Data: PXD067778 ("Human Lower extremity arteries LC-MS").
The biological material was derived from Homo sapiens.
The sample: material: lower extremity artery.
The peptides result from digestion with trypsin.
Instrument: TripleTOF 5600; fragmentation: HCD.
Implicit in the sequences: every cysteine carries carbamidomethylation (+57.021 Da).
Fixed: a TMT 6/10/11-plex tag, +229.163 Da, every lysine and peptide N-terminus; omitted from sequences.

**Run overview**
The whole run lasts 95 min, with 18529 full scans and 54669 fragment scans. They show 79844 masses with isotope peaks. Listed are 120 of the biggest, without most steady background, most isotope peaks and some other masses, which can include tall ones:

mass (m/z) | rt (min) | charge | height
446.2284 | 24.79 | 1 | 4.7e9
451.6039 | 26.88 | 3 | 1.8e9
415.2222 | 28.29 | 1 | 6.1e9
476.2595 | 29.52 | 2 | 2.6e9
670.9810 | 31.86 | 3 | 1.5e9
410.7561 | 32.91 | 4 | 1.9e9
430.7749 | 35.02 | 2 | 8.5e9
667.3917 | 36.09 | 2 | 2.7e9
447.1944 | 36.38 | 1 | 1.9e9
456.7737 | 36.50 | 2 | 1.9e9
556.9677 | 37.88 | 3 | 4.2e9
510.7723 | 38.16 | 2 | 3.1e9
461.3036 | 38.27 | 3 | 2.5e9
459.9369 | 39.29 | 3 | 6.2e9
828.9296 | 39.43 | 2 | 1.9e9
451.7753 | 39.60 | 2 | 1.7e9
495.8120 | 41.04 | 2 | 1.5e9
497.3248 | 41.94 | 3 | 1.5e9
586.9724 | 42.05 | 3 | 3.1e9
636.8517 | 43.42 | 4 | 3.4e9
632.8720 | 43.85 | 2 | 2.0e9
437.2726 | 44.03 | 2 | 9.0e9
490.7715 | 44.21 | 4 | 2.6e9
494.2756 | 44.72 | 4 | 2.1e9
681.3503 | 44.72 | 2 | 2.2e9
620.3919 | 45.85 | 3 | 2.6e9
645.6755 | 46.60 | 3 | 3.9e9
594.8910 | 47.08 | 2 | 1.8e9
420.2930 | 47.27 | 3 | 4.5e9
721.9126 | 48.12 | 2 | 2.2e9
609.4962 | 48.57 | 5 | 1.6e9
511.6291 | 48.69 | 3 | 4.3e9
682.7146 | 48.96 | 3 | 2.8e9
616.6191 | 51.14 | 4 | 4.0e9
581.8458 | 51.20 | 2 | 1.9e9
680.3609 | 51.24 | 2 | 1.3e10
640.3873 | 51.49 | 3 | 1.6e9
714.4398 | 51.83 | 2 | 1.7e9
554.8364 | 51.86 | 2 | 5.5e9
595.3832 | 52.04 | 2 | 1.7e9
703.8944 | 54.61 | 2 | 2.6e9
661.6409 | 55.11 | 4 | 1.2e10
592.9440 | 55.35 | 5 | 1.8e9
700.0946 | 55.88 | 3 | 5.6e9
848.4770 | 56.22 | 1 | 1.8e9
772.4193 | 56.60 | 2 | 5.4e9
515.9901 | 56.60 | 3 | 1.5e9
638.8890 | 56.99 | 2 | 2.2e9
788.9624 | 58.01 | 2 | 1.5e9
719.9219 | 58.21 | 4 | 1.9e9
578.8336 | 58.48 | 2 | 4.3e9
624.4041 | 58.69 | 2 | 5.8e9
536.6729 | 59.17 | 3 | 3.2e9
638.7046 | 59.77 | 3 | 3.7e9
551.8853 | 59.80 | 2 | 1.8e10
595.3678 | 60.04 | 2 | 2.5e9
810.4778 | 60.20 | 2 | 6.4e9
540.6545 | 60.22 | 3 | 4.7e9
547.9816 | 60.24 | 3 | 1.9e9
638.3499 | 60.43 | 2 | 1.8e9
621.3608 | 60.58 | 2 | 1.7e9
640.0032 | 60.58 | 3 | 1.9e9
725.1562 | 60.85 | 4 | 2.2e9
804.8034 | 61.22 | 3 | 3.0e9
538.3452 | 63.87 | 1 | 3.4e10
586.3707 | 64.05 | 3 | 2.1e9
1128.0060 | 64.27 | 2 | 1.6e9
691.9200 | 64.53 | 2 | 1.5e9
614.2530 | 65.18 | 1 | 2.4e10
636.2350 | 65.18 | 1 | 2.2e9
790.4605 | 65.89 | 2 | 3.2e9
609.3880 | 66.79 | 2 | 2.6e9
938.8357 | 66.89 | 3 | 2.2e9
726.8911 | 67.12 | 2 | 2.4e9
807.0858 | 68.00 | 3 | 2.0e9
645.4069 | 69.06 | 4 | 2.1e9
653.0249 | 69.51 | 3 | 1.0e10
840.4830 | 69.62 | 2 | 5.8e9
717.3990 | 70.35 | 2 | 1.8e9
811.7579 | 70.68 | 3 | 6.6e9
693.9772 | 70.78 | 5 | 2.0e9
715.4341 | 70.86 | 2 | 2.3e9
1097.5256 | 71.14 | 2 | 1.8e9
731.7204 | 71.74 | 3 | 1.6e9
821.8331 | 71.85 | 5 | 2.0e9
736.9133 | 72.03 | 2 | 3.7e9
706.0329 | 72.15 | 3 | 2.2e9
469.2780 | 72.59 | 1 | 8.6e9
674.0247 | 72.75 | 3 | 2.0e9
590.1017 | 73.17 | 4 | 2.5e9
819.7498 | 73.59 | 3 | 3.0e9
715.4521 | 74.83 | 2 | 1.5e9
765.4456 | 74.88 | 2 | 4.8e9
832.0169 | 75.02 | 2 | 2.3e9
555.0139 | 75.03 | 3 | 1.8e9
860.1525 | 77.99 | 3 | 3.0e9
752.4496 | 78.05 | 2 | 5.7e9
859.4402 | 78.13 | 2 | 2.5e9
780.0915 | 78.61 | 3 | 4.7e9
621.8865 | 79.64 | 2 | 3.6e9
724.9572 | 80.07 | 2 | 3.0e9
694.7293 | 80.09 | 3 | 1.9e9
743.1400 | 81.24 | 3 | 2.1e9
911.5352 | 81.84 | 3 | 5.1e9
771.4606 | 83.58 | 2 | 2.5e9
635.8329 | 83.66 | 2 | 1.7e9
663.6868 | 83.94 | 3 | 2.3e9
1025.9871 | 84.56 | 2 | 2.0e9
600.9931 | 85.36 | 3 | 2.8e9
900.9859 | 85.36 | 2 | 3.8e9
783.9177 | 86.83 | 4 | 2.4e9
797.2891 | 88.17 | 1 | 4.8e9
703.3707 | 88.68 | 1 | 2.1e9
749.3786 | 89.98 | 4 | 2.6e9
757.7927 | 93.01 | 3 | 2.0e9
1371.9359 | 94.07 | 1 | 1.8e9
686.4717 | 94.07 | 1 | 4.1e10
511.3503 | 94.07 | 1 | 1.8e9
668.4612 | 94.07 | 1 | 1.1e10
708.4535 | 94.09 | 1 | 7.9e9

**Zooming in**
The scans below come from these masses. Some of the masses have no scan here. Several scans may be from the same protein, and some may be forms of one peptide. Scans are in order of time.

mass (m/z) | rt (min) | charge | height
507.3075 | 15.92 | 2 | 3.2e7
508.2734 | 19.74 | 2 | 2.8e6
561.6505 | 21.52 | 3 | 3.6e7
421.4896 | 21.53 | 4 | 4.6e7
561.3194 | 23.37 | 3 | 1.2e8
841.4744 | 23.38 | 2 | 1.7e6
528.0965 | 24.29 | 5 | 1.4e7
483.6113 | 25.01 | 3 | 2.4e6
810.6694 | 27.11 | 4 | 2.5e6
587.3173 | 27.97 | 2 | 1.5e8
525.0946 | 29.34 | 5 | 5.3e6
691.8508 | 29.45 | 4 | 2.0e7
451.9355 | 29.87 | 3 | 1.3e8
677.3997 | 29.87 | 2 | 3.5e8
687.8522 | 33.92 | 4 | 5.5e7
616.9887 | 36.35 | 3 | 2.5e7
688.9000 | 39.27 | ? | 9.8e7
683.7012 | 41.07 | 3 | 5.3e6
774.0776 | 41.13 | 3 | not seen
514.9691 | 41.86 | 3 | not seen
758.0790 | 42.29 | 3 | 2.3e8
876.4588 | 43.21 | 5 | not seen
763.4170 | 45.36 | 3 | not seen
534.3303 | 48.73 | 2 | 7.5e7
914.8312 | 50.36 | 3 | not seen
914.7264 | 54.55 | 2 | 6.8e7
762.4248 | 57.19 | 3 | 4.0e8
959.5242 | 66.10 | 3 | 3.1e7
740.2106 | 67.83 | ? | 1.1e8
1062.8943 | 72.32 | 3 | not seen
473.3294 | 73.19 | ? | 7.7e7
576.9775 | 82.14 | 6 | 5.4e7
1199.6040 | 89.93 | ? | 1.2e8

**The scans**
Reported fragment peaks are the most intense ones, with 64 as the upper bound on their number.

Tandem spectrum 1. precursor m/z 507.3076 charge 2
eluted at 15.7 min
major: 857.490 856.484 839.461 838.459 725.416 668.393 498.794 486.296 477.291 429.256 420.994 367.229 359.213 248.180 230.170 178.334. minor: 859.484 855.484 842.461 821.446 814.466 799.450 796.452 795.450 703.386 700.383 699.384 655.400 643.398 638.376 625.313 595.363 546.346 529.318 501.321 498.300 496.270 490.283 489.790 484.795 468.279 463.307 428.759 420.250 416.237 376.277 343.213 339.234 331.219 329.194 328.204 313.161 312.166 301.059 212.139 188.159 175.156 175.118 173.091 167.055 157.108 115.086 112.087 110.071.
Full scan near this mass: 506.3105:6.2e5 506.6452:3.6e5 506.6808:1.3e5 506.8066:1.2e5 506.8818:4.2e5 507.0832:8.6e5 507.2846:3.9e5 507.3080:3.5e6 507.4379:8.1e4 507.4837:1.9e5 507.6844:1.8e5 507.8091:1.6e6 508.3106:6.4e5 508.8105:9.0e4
Ranked matches:
1) EGLRGPR - 0.90
From: Collagen alpha-2(I) chain (COL1A2, P08123)
Fragment annotation: immonium R-NH3 112.087, y1-H2O 157.108, y1 175.118, whole tag 230.170, y3-NH3 312.166, y6²⁺ 328.204, y3 329.194, a1 331.219, b4²⁺ 343.213, b1 359.213, b2 416.237, b6²⁺ 420.250, prec-H2O²⁺ 498.300, prec-NH3²⁺ 498.794, a3 501.321, b3 529.318, y6-NH3 638.376, y6 655.400, b4-NH3 668.393, b5-NH3 725.416

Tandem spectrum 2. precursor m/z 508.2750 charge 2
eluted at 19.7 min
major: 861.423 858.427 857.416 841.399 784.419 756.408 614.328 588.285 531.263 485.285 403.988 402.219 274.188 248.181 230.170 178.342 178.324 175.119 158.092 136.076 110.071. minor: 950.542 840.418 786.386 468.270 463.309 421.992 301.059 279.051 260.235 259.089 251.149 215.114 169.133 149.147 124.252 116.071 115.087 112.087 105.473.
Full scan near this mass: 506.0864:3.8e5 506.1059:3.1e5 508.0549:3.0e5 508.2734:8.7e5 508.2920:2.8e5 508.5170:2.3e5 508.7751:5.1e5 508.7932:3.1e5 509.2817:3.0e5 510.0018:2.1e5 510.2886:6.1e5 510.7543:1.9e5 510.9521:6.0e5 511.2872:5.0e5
Ranked matches:
1) GDQ[Deamidated]GPVGR - 0.99
From: Collagen alpha-2(I) chain (COL1A2, P08123)
Fragment annotation: immonium R-NH3 112.087, y1-NH3 158.092, y1 175.119, y2-NH3 215.114, whole tag 230.170, b2 402.219, y5 485.285, b3 531.263, b4 588.285, y6 614.328

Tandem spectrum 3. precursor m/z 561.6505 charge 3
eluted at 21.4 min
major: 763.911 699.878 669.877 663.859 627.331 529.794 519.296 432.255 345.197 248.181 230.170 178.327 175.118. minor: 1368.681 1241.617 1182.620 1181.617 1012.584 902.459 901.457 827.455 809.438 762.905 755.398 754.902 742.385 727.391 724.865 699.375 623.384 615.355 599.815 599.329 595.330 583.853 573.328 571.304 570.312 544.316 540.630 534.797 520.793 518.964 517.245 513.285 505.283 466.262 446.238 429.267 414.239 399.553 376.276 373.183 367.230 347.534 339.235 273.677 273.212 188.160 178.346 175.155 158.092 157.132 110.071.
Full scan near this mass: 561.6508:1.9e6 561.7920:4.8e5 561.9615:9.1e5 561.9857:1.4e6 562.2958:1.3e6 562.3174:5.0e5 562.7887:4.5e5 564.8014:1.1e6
Ranked matches:
1) N[Deamidated]GDKGHAGLAGAR - 0.99
From: Collagen alpha-2(I) chain (COL1A2, P08123)
Fragment annotation: immonium H 110.071, y1-NH3 158.092, y1 175.118, whole tag 230.170, b1 345.197, b5²⁺ 466.262, b3 517.245, b6²⁺ 534.797, y6 544.316, b7²⁺ 570.312, y10²⁺ 583.853, y7 615.355, internal KGHA 623.384, y12²⁺ 669.877, b12²⁺ 754.902, b12²⁺+i 755.398, y9 809.438

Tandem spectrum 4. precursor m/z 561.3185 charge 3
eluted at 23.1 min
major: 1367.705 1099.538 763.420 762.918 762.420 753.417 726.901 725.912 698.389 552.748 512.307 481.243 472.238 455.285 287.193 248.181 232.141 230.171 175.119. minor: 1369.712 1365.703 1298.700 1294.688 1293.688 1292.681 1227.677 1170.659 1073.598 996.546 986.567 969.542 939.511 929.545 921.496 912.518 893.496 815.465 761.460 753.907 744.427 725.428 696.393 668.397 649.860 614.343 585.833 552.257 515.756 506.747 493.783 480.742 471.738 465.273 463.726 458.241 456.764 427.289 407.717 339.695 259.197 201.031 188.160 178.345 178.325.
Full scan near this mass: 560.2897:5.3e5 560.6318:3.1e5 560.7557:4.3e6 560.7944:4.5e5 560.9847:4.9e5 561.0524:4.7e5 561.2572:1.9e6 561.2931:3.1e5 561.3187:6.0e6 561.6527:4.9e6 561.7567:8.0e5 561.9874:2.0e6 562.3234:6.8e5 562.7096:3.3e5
Ranked matches:
1) GPAGPSGPAGKDGR - 0.99
From: Collagen alpha-2(I) chain (COL1A2, P08123)
Fragment annotation: y1 175.119, whole tag 230.171, y2 232.141, a1 259.197, b1 287.193, a3 427.289, b3 455.285, y7-NH3²⁺ 456.764, y7²⁺ 465.273, y8²⁺ 493.783, b4 512.307, y10²⁺ 585.833, y11²⁺ 614.343, y12²⁺ 649.860, b11²⁺ 668.397, b6 696.393, y13²⁺ 698.389, b12²⁺ 725.912, y5-NH3 744.427, b7 753.417, y5 761.460, y6-NH3 815.465, y7-NH3 912.518, b9 921.496, y7 929.545, y8-NH3 969.542, y8 986.567, y9 1073.598, y10 1170.659, y11 1227.677, y12 1298.700

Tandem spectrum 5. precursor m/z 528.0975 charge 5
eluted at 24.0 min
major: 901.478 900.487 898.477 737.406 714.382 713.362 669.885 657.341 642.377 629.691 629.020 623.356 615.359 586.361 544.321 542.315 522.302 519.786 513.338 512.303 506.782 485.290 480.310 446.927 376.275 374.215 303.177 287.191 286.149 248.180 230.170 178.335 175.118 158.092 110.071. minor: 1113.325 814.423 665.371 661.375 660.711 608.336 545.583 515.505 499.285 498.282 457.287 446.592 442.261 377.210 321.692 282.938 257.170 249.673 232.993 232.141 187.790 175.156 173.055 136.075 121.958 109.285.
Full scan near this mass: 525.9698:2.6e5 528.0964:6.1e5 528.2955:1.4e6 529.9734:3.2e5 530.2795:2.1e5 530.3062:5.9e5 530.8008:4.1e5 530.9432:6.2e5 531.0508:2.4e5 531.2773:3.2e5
Against scan 3, the neutral mass is about 953.52 Da heavier. The peaks in common include scan 3's y1, y6, y7 and y12²⁺.
Ranked matches:
1) GPTGDP[Oxidation]GKNGDKGHAGLAGAR - 0.70
2) other - 0.30
From: Collagen alpha-2(I) chain (COL1A2, P08123), if the peptide is right
Fragment annotation: immonium H 110.071, y1-NH3 158.092, y1 175.118, whole tag 230.170, y3-NH3 286.149, b1 287.191, y3 303.177, y4 374.215, y12³⁺ 446.927, b3 485.290, b4 542.315, y6 544.321, y7 615.359, b13³⁺ 629.020, internal P[Oxidation]GKN 642.377, b5 657.341, y16³⁺ 660.711, y12²⁺ 669.885, internal P[Oxidation]GKNGD 814.423

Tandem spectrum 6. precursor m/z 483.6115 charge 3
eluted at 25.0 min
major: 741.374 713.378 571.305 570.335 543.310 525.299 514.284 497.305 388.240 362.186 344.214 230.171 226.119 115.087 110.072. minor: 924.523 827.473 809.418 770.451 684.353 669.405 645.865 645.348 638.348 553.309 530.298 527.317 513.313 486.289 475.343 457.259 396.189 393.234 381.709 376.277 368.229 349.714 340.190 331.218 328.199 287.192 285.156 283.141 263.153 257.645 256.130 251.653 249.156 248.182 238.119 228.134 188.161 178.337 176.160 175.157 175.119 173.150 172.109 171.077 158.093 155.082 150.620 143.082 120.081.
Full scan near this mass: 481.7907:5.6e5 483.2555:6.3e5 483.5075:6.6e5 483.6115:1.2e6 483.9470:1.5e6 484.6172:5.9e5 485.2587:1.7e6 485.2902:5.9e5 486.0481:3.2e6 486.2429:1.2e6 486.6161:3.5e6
Ranked matches:
1) TGHPGTVGPAGIR - 0.99
From: Collagen alpha-2(I) chain (COL1A2, P08123)
Fragment annotation: immonium H 110.072, y1-NH3 158.093, y1 175.119, internal GPA 226.119, whole tag 230.171, internal PGT-H2O 238.119, internal PGT 256.130, b3²⁺ 263.153, internal GPAG 283.141, y3-NH3 328.199, b1 331.218, b5²⁺ 340.190, b6-H2O²⁺ 381.709, b2 388.240, a3 497.305, y5 513.313, b3 525.299, y6-NH3 553.309, y6 570.335, y7 669.405, y8 770.451, y9 827.473, y10 924.523

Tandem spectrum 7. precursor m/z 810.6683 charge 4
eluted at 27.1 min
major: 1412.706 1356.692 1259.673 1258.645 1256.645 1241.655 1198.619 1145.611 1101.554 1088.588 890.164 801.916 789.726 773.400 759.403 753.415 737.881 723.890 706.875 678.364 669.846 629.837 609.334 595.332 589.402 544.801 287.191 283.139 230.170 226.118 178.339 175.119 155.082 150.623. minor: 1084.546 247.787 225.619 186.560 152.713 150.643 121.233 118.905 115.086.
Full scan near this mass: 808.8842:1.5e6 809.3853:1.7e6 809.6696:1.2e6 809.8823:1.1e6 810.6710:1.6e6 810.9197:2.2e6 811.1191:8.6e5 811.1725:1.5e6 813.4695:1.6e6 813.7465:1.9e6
Ranked matches:
1) GESGNKGEP[Oxidation]GSAGPQGPP[Oxidation]GPSGEEGKR - 0.70
2) other - 0.30
From: Collagen alpha-2(I) chain (COL1A2, P08123), if the peptide is right
Fragment annotation: internal GP 155.082, y1 175.119, internal PQ 226.118, whole tag 230.170, internal GPQ 283.139, b1 287.191, b7²⁺ 544.801, y3 589.402, b8²⁺ 609.334, y10²⁺ 629.837, y11-NH3²⁺ 669.846, y11²⁺ 678.364, y12²⁺ 706.875, b11²⁺ 737.881, b12²⁺ 773.400, b13²⁺ 801.916, y8 1088.588, y9 1145.611, y10-NH3 1241.655, y10 1258.645, y12 1412.706

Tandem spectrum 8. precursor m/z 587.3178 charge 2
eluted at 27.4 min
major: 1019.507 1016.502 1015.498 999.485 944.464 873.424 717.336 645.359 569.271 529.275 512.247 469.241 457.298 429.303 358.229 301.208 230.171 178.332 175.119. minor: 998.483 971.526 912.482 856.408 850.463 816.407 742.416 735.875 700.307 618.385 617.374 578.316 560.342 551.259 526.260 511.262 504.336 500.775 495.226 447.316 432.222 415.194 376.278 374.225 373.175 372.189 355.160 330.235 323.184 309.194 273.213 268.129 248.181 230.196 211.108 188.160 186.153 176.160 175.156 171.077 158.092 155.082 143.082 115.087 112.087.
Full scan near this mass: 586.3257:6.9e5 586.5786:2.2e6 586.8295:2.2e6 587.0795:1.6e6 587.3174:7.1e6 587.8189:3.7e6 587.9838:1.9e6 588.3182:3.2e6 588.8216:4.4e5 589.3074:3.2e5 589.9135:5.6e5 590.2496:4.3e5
Ranked matches:
1) AGVMGPP[Oxidation]GSR - 0.99
From: Collagen alpha-2(I) chain (COL1A2, P08123)
Fragment annotation: immonium R-NH3 112.087, internal P[Oxidation]G-CO 143.082, internal GP 155.082, y1-NH3 158.092, internal P[Oxidation]G 171.077, y1 175.119, internal PP[Oxidation] 211.108, whole tag 230.171, internal GPP[Oxidation] 268.129, a1 273.213, b1 301.208, a2 330.235, internal PP[Oxidation]GS 355.160, b2 358.229, y4-NH3 415.194, a3 429.303, y4 432.222, b3 457.298, y5-H2O 511.262, y5-NH3 512.247, y5 529.275, y6-NH3 569.271, prec-H2O²⁺ 578.316, b5 645.359, y7-NH3 700.307, y7 717.336, b6 742.416, y8 816.407, y9-NH3 856.408, y9 873.424, b8 912.482

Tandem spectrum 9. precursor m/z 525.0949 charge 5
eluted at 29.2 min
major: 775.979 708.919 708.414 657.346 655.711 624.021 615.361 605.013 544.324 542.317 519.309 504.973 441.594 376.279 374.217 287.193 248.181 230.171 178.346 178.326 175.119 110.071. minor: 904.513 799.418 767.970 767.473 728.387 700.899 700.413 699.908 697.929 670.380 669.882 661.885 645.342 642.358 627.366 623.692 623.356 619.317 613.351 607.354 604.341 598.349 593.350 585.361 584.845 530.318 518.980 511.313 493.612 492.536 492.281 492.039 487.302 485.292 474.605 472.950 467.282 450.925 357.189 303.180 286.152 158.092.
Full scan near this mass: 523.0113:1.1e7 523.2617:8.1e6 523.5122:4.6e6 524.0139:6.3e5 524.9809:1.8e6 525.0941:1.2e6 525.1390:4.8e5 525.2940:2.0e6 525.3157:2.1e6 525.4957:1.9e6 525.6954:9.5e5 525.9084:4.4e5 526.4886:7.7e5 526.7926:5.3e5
Against scan 3, this peptide measures about 938.51 Da heavier. The peaks in common include that scan's y1, y6, y7 and y12²⁺.
Ranked matches:
1) GPTGDPGKN[Deamidated]GDKGHAGLAGAR - 0.98
From: Collagen alpha-2(I) chain (COL1A2, P08123)
Fragment annotation: immonium H 110.071, y1-NH3 158.092, y1 175.119, whole tag 230.171, y3-NH3 286.152, b1 287.193, y3 303.180, y4-NH3 357.189, y4 374.217, b3-H2O 467.282, b3 485.292, y5 487.302, internal GKN[Deamidated] 530.318, b4 542.317, y6 544.324, b8²⁺ 584.845, b12³⁺ 605.013, y7 615.361, y15³⁺ 623.356, y15³⁺+i 623.692, b13³⁺ 624.021, internal DPGK 627.366, b9²⁺ 642.358, internal KN[Deamidated]GD 645.342, y16³⁺ 655.711, b5 657.346, y12²⁺ 669.882, y12²⁺+i 670.380, b11²⁺ 728.387, internal PGKN[Deamidated]GD 799.418

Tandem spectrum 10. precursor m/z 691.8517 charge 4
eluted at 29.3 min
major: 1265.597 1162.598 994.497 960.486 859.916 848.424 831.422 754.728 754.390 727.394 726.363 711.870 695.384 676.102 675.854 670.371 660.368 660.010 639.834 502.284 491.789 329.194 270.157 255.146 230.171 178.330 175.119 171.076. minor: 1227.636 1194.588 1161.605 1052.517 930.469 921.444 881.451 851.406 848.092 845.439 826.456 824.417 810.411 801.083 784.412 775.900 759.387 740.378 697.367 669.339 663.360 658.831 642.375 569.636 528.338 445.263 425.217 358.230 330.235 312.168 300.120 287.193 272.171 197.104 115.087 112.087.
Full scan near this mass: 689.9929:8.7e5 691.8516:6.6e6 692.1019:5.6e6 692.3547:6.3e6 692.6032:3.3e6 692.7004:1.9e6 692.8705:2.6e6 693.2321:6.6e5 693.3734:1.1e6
Ranked matches:
1) GASGPAGVRGPNGDAGRP[Oxidation]GEP[Oxidation]GLM[Oxidation]GPR - 0.70
2) other - 0.30
From: Collagen alpha-2(I) chain (COL1A2, P08123), if the peptide is right
Fragment annotation: immonium R-NH3 112.087, y1 175.119, whole tag 230.171, y2-NH3 255.146, y2 272.171, b1 287.193, internal P[Oxidation]GE 300.120, y3-NH3 312.168, y3 329.194, a2 330.235, b2 358.230, b3 445.263, b9²⁺ 491.789, b4 502.284, b17³⁺ 569.636, a6 642.375, b20³⁺ 669.339, b6 670.371, prec-CH4SO⁴⁺ 675.854, prec-CH4SO⁴⁺+i 676.102, y7-CH4SO 695.384, b14²⁺ 711.870, b7 727.394, y7 759.387, b16²⁺ 775.900, b8 826.456, b17-NH3²⁺ 845.439, y9-CH4SO 881.451, b19-NH3²⁺ 930.469, b20-H2O²⁺ 994.497

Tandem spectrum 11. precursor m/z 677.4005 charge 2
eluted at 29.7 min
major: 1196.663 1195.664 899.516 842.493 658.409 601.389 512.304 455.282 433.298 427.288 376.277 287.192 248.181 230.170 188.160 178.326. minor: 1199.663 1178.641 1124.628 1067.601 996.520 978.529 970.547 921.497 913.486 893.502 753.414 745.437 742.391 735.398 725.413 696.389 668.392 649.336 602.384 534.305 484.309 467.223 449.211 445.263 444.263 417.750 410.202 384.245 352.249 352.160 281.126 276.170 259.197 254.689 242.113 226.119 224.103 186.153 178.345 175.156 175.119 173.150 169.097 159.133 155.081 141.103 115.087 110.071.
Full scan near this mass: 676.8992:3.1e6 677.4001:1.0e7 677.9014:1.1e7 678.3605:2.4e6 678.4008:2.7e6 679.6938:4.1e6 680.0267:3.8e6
Compared with scan 4, the neutral mass is about 328.15 Da lighter. Shared peaks include scan 4's b1, b3, b4, b6, b7 and b9. Shifted by that mass: that scan's y7 to 601.389 (y4 here), y8 to 658.409 (y5 here), y9 to 745.437 (y6 here), y10 to 842.493 (y7 here), y11 to 899.516 (y8 here).
Ranked matches:
1) GPAGPSGPAGK - 0.99
From: Collagen alpha-2(I) chain (COL1A2, P08123)
Fragment annotation: internal PA-CO 141.103, internal GP 155.081, internal PA 169.097, internal GPS-H2O 224.103, internal PAG 226.119, whole tag 230.170, internal GPS 242.113, a1 259.197, b1 287.192, y1 376.277, b2 384.245, internal PAGPS 410.202, a3 427.288, y2 433.298, b3 455.282, internal PAGPSG 467.223, a4 484.309, b4 512.304, y10²⁺ 534.305, y4 601.389, y5 658.409, prec-H2O²⁺ 668.392, b6 696.389, a7 725.413, b7-H2O 735.398, y6 745.437, b7 753.414, y7 842.493, a9 893.502, y8 899.516, b9 921.497, y9 970.547, b10 978.529, y10 1067.601

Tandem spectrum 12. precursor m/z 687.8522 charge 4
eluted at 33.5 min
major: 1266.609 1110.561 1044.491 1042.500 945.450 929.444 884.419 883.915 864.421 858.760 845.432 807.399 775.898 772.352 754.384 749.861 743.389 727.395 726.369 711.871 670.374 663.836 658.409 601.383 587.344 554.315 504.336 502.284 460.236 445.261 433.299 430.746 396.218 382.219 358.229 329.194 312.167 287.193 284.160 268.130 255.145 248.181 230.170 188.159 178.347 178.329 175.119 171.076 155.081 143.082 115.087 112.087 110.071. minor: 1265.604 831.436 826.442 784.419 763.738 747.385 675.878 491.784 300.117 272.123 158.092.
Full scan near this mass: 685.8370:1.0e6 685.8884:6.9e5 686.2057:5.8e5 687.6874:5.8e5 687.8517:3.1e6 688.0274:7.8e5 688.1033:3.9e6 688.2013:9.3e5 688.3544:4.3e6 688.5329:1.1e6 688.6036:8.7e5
Ranked matches:
1) GASGPAGVRGPNGDAGRP[Oxidation]GEP[Oxidation]GLMGPR - 0.70
2) other - 0.30
From: Collagen alpha-2(I) chain (COL1A2, P08123), if the peptide is right
Fragment annotation: immonium R-NH3 112.087, internal P[Oxidation]G-CO 143.082, internal GP 155.081, y1-NH3 158.092, internal P[Oxidation]G 171.076, y1 175.119, whole tag 230.170, y2-NH3 255.145, internal P[Oxidation]GL 284.160, b1 287.193, y3-NH3 312.167, y3 329.194, b2 358.229, b3 445.261, y4 460.236, b9²⁺ 491.784, b4 502.284, y13²⁺ 663.836, b6 670.374, b14²⁺ 711.871, y7-NH3 726.369, b7 727.395, y7 743.389, b15²⁺ 747.385, y15²⁺ 749.861, b16²⁺ 775.898, b24³⁺ 807.399, b17-NH3²⁺ 845.432, b26³⁺ 858.760, y18²⁺ 883.915, y18²⁺+i 884.419, y9 929.444, y10 1042.500

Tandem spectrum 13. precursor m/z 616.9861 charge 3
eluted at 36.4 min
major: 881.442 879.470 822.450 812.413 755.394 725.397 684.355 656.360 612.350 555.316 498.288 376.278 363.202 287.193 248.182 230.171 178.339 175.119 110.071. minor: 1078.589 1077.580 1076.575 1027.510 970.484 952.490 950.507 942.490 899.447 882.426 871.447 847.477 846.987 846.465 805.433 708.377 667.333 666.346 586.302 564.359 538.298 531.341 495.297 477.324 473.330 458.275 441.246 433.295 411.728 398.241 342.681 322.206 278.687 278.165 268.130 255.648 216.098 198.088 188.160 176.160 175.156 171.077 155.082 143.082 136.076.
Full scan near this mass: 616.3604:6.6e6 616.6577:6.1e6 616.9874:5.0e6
Ranked matches:
1) GPNGEAGSAGPP[Oxidation]GPP[Oxidation]GLR - 0.75
2) other - 0.25
From: Collagen alpha-2(I) chain (COL1A2, P08123), if the peptide is right
Fragment annotation: internal P[Oxidation]G-CO 143.082, internal GP 155.082, internal P[Oxidation]G 171.077, y1 175.119, internal AGS-H2O 198.088, internal AGS 216.098, whole tag 230.171, internal GPP[Oxidation] 268.130, y5²⁺ 278.165, b1 287.193, y7²⁺ 363.202, y8²⁺ 411.728, y4-NH3 441.246, y4 458.275, b3 498.288, y5-NH3 538.298, b4 555.316, y6 612.350, a5 656.360, b5-H2O 666.346, b5-NH3 667.333, b5 684.355, y7-NH3 708.377, y7 725.397, b6 755.394, b7 812.413, y8 822.450, a8 871.447, y9 879.470, b8-H2O 881.442, b8-NH3 882.426, b8 899.447, a9 942.490, y10 950.507, b9 970.484, b10 1027.510

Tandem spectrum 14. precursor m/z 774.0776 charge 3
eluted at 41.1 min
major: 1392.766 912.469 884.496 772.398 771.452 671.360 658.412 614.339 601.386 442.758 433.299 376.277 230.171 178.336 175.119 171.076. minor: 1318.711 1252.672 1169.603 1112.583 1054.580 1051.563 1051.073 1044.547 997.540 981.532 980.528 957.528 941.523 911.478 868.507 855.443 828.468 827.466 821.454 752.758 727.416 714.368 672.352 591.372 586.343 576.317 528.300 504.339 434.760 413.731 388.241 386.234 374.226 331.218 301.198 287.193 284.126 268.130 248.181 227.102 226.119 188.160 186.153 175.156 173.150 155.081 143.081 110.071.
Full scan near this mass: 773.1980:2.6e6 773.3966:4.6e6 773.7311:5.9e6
Ranked matches:
1) TGP[Oxidation]P[Oxidation]GPSGISGPP[Oxidation]GP[Oxidation]P[Oxidation]GPAGK - 0.75
2) other - 0.25
From: Collagen alpha-2(I) chain (COL1A2, P08123), if the peptide is right
Fragment annotation: internal GPA 226.119, whole tag 230.171, internal P[Oxidation]GP 268.130, internal GP[Oxidation]P[Oxidation] 284.126, y4²⁺ 301.198, b1 331.218, y1 376.277, y6²⁺ 386.234, b2 388.241, y2 433.299, y7²⁺ 442.758, y3 504.339, y10²⁺ 576.317, a4 586.343, y4 601.386, b4 614.339, y5 658.412, b5 671.360, y6 771.452, b7 855.443, y7 884.496, b8 912.469, y8 941.523, y9 1054.580, b10 1112.583, b11 1169.603

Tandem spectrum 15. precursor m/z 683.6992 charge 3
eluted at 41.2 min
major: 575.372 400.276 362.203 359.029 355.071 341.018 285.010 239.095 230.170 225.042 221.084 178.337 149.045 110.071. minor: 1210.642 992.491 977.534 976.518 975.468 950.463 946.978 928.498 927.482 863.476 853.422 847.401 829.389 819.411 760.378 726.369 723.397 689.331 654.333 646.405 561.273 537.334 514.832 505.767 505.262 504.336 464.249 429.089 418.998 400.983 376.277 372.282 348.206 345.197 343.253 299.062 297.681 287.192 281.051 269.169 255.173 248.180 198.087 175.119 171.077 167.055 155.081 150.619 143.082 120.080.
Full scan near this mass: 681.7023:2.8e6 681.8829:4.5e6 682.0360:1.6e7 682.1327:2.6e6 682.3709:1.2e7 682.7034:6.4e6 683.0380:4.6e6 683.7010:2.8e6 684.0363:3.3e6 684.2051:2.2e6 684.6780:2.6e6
Ranked matches:
1) GLHGEFGLP[Oxidation]GPAGPRGER - 0.70
2) other - 0.30
From: Collagen alpha-2(I) chain (COL1A2, P08123), if the peptide is right
Fragment annotation: immonium H 110.071, immonium F 120.080, y1 175.119, whole tag 230.170, b3²⁺ 269.169, b1 287.192, b4²⁺ 297.681, b5²⁺ 362.203, a2 372.282, b2 400.276, b7²⁺ 464.249, y10²⁺ 505.262, b3 537.334, y6-NH3 654.333, b5 723.397, b7 927.482, y10-NH3 992.491, b10 1210.642

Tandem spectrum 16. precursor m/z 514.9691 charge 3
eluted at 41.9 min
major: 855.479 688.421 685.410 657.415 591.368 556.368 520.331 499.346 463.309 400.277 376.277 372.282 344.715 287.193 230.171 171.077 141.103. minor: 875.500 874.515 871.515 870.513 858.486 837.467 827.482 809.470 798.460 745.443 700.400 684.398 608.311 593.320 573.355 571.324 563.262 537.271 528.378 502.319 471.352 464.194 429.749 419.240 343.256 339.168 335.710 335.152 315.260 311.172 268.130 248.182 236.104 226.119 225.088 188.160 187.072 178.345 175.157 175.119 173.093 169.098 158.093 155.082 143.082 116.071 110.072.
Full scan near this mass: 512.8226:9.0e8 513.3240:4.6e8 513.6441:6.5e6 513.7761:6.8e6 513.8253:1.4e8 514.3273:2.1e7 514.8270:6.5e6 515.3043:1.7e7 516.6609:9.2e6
Ranked matches:
1) GLVGEP[Oxidation]GPAGSK - 0.90
From: Collagen alpha-2(I) chain (COL1A2, P08123)
Fragment annotation: internal PA-CO 141.103, internal P[Oxidation]G-CO 143.082, internal GP 155.082, internal PA 169.098, internal P[Oxidation]G 171.077, internal GE 187.072, internal GPA 226.119, whole tag 230.171, internal P[Oxidation]GP 268.130, b1 287.193, y5-H2O²⁺ 335.710, internal P[Oxidation]GPA 339.168, y5²⁺ 344.715, a2 372.282, y1 376.277, b2 400.277, y7²⁺ 429.749, y2 463.309, a3 471.352, b3 499.346, y3-H2O 502.319, y3 520.331, b4 556.368, y4-H2O 573.355, y4 591.368, a5 657.415, b5 685.410, y5 688.421, y6 745.443, b6 798.460, a7 827.482, b7-H2O 837.467, b7 855.479, y7 858.486

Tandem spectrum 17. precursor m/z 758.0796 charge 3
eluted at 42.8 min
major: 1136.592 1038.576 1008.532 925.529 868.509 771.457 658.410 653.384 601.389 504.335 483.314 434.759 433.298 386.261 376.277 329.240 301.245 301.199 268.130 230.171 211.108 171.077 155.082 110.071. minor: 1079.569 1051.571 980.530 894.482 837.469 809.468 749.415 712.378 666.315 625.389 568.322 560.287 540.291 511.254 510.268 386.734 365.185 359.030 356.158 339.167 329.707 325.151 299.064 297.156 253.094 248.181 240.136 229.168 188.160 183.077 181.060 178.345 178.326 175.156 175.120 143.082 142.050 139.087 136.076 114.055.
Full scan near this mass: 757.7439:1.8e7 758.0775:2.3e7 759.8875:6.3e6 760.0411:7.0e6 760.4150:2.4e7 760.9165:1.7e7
Ranked matches:
1) TGPPGPSGISGPP[Oxidation]GPP[Oxidation]GPAGK - 0.85
2) other - 0.15
From: Collagen alpha-2(I) chain (COL1A2, P08123)
Fragment annotation: whole tag 230.171, internal GPP[Oxidation] 268.130, y4²⁺ 301.199, internal GPP[Oxidation]G 325.151, y5²⁺ 329.707, internal PGPS 339.167, internal PP[Oxidation]GP 365.185, y1 376.277, y2 433.298, y7²⁺ 434.759, y3 504.335, y10²⁺ 568.322, y4 601.389, y5 658.410, y6 771.457, y7 868.509, y18²⁺ 894.482, y8 925.529, y9 1038.576

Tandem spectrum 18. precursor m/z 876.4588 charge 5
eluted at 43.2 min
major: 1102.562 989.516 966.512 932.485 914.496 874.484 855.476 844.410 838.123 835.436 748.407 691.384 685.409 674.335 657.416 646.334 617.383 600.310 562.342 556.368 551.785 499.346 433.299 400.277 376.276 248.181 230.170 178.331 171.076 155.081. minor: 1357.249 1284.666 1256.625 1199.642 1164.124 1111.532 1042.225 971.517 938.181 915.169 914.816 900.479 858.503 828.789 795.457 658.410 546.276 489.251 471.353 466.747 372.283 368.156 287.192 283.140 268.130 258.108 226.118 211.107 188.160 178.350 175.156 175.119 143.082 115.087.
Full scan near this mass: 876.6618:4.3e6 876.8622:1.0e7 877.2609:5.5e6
Ranked matches:
1) GLVGEP[Oxidation]GPAGSKGESGNKGEP[Oxidation]GSAGPQGPP[Oxidation]GPSGEEGK - 0.35
2) other - 0.65
From: Collagen alpha-2(I) chain (COL1A2, P08123), if the peptide is right
Fragment annotation: internal P[Oxidation]G-CO 143.082, internal GP 155.081, internal P[Oxidation]G 171.076, internal PP[Oxidation] 211.107, internal PQ 226.118, whole tag 230.170, internal P[Oxidation]GS 258.108, internal P[Oxidation]GP 268.130, internal GPQ 283.140, b1 287.192, a2 372.283, y1 376.276, b2 400.277, y2 433.299, y7²⁺ 466.747, a3 471.353, b3 499.346, y9²⁺ 551.785, b4 556.368, y3 562.342, y10²⁺ 600.310, a5 657.416, b5 685.409, y4 691.384, y5 748.407, y6 835.436, b20³⁺ 838.123, b7 855.476, y7 932.485, b25³⁺ 966.512, y8 989.516, y9 1102.562, y11 1256.625

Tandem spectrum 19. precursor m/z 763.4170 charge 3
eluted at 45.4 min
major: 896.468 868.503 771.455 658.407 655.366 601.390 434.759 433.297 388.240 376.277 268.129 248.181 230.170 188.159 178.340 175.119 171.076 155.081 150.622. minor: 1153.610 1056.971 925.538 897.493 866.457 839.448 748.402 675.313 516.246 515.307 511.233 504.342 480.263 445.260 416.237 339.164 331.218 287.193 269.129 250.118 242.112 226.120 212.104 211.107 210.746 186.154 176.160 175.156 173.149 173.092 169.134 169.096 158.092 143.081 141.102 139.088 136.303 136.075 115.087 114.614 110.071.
Relative to scan 17, this peptide measures about 16.01 Da heavier. The peaks in common include scan 17's y2, y3, y4, y5, y6, y7, y7²⁺ and y8.
Ranked matches:
1) TGPP[Oxidation]GPSGISGPP[Oxidation]GPP[Oxidation]GPAGK - 0.65
2) other - 0.35
From: Collagen alpha-2(I) chain (COL1A2, P08123), if the peptide is right
Fragment annotation: internal GPA 226.120, whole tag 230.170, internal GPS 242.112, internal GPP[Oxidation] 268.129, b1 331.218, internal P[Oxidation]GPA 339.164, y1 376.277, b2 388.240, y2 433.297, y7²⁺ 434.759, y3 504.342, y4 601.390, b5 655.366, y5 658.407, y6 771.455, b7 839.448, y7 868.503, b8 896.468, y8 925.538, b11 1153.610

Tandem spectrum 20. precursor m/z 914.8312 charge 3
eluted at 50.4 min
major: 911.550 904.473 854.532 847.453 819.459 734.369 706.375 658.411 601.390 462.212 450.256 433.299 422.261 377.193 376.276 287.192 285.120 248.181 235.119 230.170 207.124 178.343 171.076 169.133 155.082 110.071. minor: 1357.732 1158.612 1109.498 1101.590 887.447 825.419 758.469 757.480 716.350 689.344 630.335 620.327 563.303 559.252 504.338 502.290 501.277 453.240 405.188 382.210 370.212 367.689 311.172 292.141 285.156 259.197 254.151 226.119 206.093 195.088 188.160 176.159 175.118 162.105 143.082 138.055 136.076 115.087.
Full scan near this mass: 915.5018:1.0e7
Ranked matches:
1) GYP[Oxidation]GNIGPVGAAGAP[Oxidation]GPHGPVGPAGK - 0.65
2) other - 0.35
From: Collagen alpha-2(I) chain (COL1A2, P08123), if the peptide is right
Fragment annotation: immonium H 110.071, internal AA-CO 115.087, immonium Y 136.076, internal AA 143.082, internal GP 155.082, internal P[Oxidation]G 171.076, internal HG 195.088, internal PH-CO 207.124, internal GPA 226.119, whole tag 230.170, internal PH 235.119, internal GPV 254.151, a1 259.197, internal P[Oxidation]GN 285.120, internal GNI 285.156, b1 287.192, internal GPH 292.141, internal GPVG 311.172, y1 376.276, internal NIGP 382.210, internal P[Oxidation]GPH 405.188, a2 422.261, y2 433.299, b2 450.256, internal P[Oxidation]GPHG 462.212, y3 504.338, b3 563.303, y4 601.390, b4 620.327, y5 658.411, a5 706.375, b5 734.369, y6 757.480, a6 819.459, b6 847.453, y7 854.532, b7-NH3 887.447, b7 904.473, y8 911.550

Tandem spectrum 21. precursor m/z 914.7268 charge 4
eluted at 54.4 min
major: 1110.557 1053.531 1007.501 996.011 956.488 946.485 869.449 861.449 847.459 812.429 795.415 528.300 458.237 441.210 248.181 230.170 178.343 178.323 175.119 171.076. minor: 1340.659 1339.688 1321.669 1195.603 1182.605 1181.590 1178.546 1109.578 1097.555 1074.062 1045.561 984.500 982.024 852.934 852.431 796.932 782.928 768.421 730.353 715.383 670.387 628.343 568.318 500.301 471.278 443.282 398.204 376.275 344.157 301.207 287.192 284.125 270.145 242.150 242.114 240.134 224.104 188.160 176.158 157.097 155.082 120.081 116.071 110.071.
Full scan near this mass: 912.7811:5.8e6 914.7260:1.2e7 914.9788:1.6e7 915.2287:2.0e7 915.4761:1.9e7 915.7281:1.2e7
Ranked matches:
1) GPSGPP[Oxidation]GPDGNKGEP[Oxidation]GVVGAVGTAGPSGPSGLPGER - 0.70
2) other - 0.30
From: Collagen alpha-2(I) chain (COL1A2, P08123), if the peptide is right
Fragment annotation: internal GP 155.082, internal GV 157.097, internal P[Oxidation]G 171.076, y1 175.119, internal PSG-H2O 224.104, whole tag 230.170, internal PSG 242.114, internal P[Oxidation]GV 270.145, internal PGE 284.125, b1 287.192, y3-NH3 344.157, y8-NH3²⁺ 398.204, y4-NH3 441.210, a3 443.282, y4 458.237, b3 471.278, a4 500.301, b4 528.300, y6 628.343, y7 715.383, b12²⁺ 768.421, b7 795.415, b13²⁺ 796.932, y8 812.429, y9-NH3 852.431, b14-NH3²⁺ 852.934, b14²⁺ 861.449, y9 869.449, b16²⁺ 946.485, y10 956.488, b17²⁺ 996.011, b9 1007.501, b18²⁺ 1045.561, y11 1053.531, b19²⁺ 1074.062, b20²⁺ 1109.578, y12 1110.557, y13 1181.590, y15-H2O 1321.669

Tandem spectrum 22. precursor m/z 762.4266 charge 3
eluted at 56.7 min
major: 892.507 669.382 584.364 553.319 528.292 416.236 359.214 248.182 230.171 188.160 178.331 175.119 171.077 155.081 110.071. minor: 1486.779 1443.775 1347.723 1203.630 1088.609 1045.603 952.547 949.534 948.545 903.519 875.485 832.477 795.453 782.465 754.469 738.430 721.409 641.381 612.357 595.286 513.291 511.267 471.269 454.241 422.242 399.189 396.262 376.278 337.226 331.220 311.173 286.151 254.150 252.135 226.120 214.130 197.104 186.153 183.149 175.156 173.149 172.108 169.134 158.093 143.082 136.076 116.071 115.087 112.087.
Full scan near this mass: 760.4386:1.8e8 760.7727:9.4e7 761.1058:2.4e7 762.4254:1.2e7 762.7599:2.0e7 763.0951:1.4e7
Ranked matches:
1) EGPVGLP[Oxidation]GIDGRPGPIGPAGAR - 0.75
2) other - 0.25
From: Collagen alpha-2(I) chain (COL1A2, P08123), if the peptide is right
Fragment annotation: immonium R-NH3 112.087, internal P[Oxidation]G-CO 143.082, internal GP 155.081, y1-NH3 158.093, internal P[Oxidation]G 171.077, y1 175.119, internal GR 214.130, internal GPA 226.120, whole tag 230.171, internal PGP 252.135, internal GPV 254.150, y3-NH3 286.151, internal GPVG 311.173, a1 331.220, b1 359.214, internal P[Oxidation]GID 399.189, b2 416.236, internal PGPIG 422.242, y5-NH3 454.241, y5 471.269, y6-NH3 511.267, b3 513.291, y6 528.292, y12²⁺ 553.319, a4 584.364, b4 612.357, y7 641.381, b5 669.382, y8-NH3 721.409, y8 738.430, a6 754.469, b6 782.465, y9 795.453, y10-NH3 875.485, y10 892.507, b8 952.547, y12-NH3 1088.609, y13-NH3 1203.630, y16-NH3 1486.779

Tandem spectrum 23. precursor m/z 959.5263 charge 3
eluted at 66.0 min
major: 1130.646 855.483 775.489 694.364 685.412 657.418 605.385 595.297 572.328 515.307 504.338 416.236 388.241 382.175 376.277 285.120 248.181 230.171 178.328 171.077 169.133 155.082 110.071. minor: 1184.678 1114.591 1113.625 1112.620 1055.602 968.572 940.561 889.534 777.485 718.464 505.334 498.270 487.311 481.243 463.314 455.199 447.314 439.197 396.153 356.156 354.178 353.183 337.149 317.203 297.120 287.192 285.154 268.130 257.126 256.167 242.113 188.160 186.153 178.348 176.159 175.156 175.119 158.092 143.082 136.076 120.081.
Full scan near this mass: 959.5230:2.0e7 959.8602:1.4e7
Ranked matches:
1) GEVGLP[Oxidation]GLSGPVGPP[Oxidation]GNP[Oxidation]GANGLTGAK - 0.65
2) other - 0.35
From: Collagen alpha-2(I) chain (COL1A2, P08123), if the peptide is right
Fragment annotation: internal P[Oxidation]G-CO 143.082, internal GP 155.082, internal P[Oxidation]G 171.077, whole tag 230.171, internal SGP 242.113, internal GPP[Oxidation] 268.130, internal P[Oxidation]GN 285.120, b1 287.192, internal NP[Oxidation]GA 356.156, y1 376.277, internal PP[Oxidation]GN 382.175, a2 388.241, b2 416.236, y2 447.314, a3 487.311, y3 504.338, b3 515.307, b4 572.328, y4 605.385, a5 657.418, b5 685.412, y5 718.464, y6 775.489, b7 855.483, y7 889.534, b8 968.572, b9 1055.602, b10 1112.620, y10-NH3 1113.625, y10 1130.646

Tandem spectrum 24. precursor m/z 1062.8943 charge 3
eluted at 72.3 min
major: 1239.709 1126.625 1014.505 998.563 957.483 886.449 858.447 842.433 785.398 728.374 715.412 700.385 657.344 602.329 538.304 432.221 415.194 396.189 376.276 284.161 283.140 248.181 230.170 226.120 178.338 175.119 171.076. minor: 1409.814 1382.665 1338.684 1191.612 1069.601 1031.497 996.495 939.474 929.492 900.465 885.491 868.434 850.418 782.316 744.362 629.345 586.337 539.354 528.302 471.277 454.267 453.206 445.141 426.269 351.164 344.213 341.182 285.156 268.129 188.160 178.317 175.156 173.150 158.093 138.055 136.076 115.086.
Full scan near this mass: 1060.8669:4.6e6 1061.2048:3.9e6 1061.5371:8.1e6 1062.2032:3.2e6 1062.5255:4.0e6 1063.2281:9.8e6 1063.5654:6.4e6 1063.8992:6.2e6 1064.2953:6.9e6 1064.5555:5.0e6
Ranked matches:
1) GPSGEAGTAGPP[Oxidation]GTP[Oxidation]GPQGLLGAP[Oxidation]GILGLP[Oxidation]GSR - 0.65
2) other - 0.35
From: Collagen alpha-2(I) chain (COL1A2, P08123), if the peptide is right
Fragment annotation: y1-NH3 158.093, internal P[Oxidation]G 171.076, y1 175.119, internal PQ 226.120, whole tag 230.170, internal GPP[Oxidation] 268.129, internal GPQ 283.140, internal P[Oxidation]GI 284.161, internal GLP[Oxidation]G 341.182, internal P[Oxidation]GPQ 396.189, y4-NH3 415.194, y4 432.221, internal P[Oxidation]GILG 454.267, b3 471.277, b4 528.302, y6 602.329, a5 629.345, b5 657.344, a6 700.385, y7 715.412, b6 728.374, b7 785.398, b8-H2O 868.434, b8 886.449, a9 929.492, b9-H2O 939.474, b9 957.483, b10-H2O 996.495, y10 998.563, b10 1014.505, y11 1069.601, y12 1126.625, y13 1239.709, b14 1382.665, y15 1409.814

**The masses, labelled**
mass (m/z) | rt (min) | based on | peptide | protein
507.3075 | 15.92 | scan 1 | EGLRGPR | COL1A2
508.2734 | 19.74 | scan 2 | GDQ[Deamidated]GPVGR | COL1A2
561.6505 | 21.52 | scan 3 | N[Deamidated]GDKGHAGLAGAR | COL1A2
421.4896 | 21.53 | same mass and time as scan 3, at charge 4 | N[Deamidated]GDKGHAGLAGAR | COL1A2
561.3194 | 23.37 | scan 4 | GPAGPSGPAGKDGR | COL1A2
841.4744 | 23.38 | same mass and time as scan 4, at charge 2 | GPAGPSGPAGKDGR | COL1A2
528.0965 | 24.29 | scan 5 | GPTGDP[Oxidation]GKNGDKGHAGLAGAR (uncertain) | COL1A2, if the peptide is right
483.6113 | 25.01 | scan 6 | TGHPGTVGPAGIR | COL1A2
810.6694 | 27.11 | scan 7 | GESGNKGEP[Oxidation]GSAGPQGPP[Oxidation]GPSGEEGKR (uncertain) | COL1A2, if the peptide is right
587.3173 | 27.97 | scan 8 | AGVMGPP[Oxidation]GSR | COL1A2
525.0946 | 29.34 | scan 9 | GPTGDPGKN[Deamidated]GDKGHAGLAGAR | COL1A2
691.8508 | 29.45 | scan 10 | GASGPAGVRGPNGDAGRP[Oxidation]GEP[Oxidation]GLM[Oxidation]GPR (uncertain) | COL1A2, if the peptide is right
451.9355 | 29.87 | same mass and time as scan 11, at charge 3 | GPAGPSGPAGK | COL1A2
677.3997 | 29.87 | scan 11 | GPAGPSGPAGK | COL1A2
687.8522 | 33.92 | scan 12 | GASGPAGVRGPNGDAGRP[Oxidation]GEP[Oxidation]GLMGPR (uncertain) | COL1A2, if the peptide is right
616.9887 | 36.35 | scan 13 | GPNGEAGSAGPP[Oxidation]GPP[Oxidation]GLR (uncertain) | COL1A2, if the peptide is right
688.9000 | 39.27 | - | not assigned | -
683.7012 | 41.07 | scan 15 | GLHGEFGLP[Oxidation]GPAGPRGER (uncertain) | COL1A2, if the peptide is right
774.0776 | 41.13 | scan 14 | TGP[Oxidation]P[Oxidation]GPSGISGPP[Oxidation]GP[Oxidation]P[Oxidation]GPAGK (uncertain) | COL1A2, if the peptide is right
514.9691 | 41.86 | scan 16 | GLVGEP[Oxidation]GPAGSK | COL1A2
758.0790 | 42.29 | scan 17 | TGPPGPSGISGPP[Oxidation]GPP[Oxidation]GPAGK | COL1A2
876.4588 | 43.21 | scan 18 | GLVGEP[Oxidation]GPAGSKGESGNKGEP[Oxidation]GSAGPQGPP[Oxidation]GPSGEEGK (only a guess) | COL1A2, if the peptide is right
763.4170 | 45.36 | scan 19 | TGPP[Oxidation]GPSGISGPP[Oxidation]GPP[Oxidation]GPAGK (uncertain) | COL1A2, if the peptide is right
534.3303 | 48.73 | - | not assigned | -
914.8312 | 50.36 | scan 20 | GYP[Oxidation]GNIGPVGAAGAP[Oxidation]GPHGPVGPAGK (uncertain) | COL1A2, if the peptide is right
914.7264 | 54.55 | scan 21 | GPSGPP[Oxidation]GPDGNKGEP[Oxidation]GVVGAVGTAGPSGPSGLPGER (uncertain) | COL1A2, if the peptide is right
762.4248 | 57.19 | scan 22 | EGPVGLP[Oxidation]GIDGRPGPIGPAGAR (uncertain) | COL1A2, if the peptide is right
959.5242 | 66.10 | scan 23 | GEVGLP[Oxidation]GLSGPVGPP[Oxidation]GNP[Oxidation]GANGLTGAK (uncertain) | COL1A2, if the peptide is right
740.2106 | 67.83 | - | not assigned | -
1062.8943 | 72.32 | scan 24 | GPSGEAGTAGPP[Oxidation]GTP[Oxidation]GPQGLLGAP[Oxidation]GILGLP[Oxidation]GSR (uncertain) | COL1A2, if the peptide is right
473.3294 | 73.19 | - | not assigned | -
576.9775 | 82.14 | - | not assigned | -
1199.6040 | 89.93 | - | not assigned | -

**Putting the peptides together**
- Scans 1, 2, 3, 4, 6, 8, 9, 11, 16 and 17: 10 peptides of Collagen alpha-2(I) chain (COL1A2, P08123). These scans cover residues 343-354, 414-423, 499-519, 795-830 and 1054-1080 of its 1366 residues. Scans 5, 7, 10, 12, 13, 14, 15, 18, 19, 20, 21, 22, 23 and 24 may belong here too.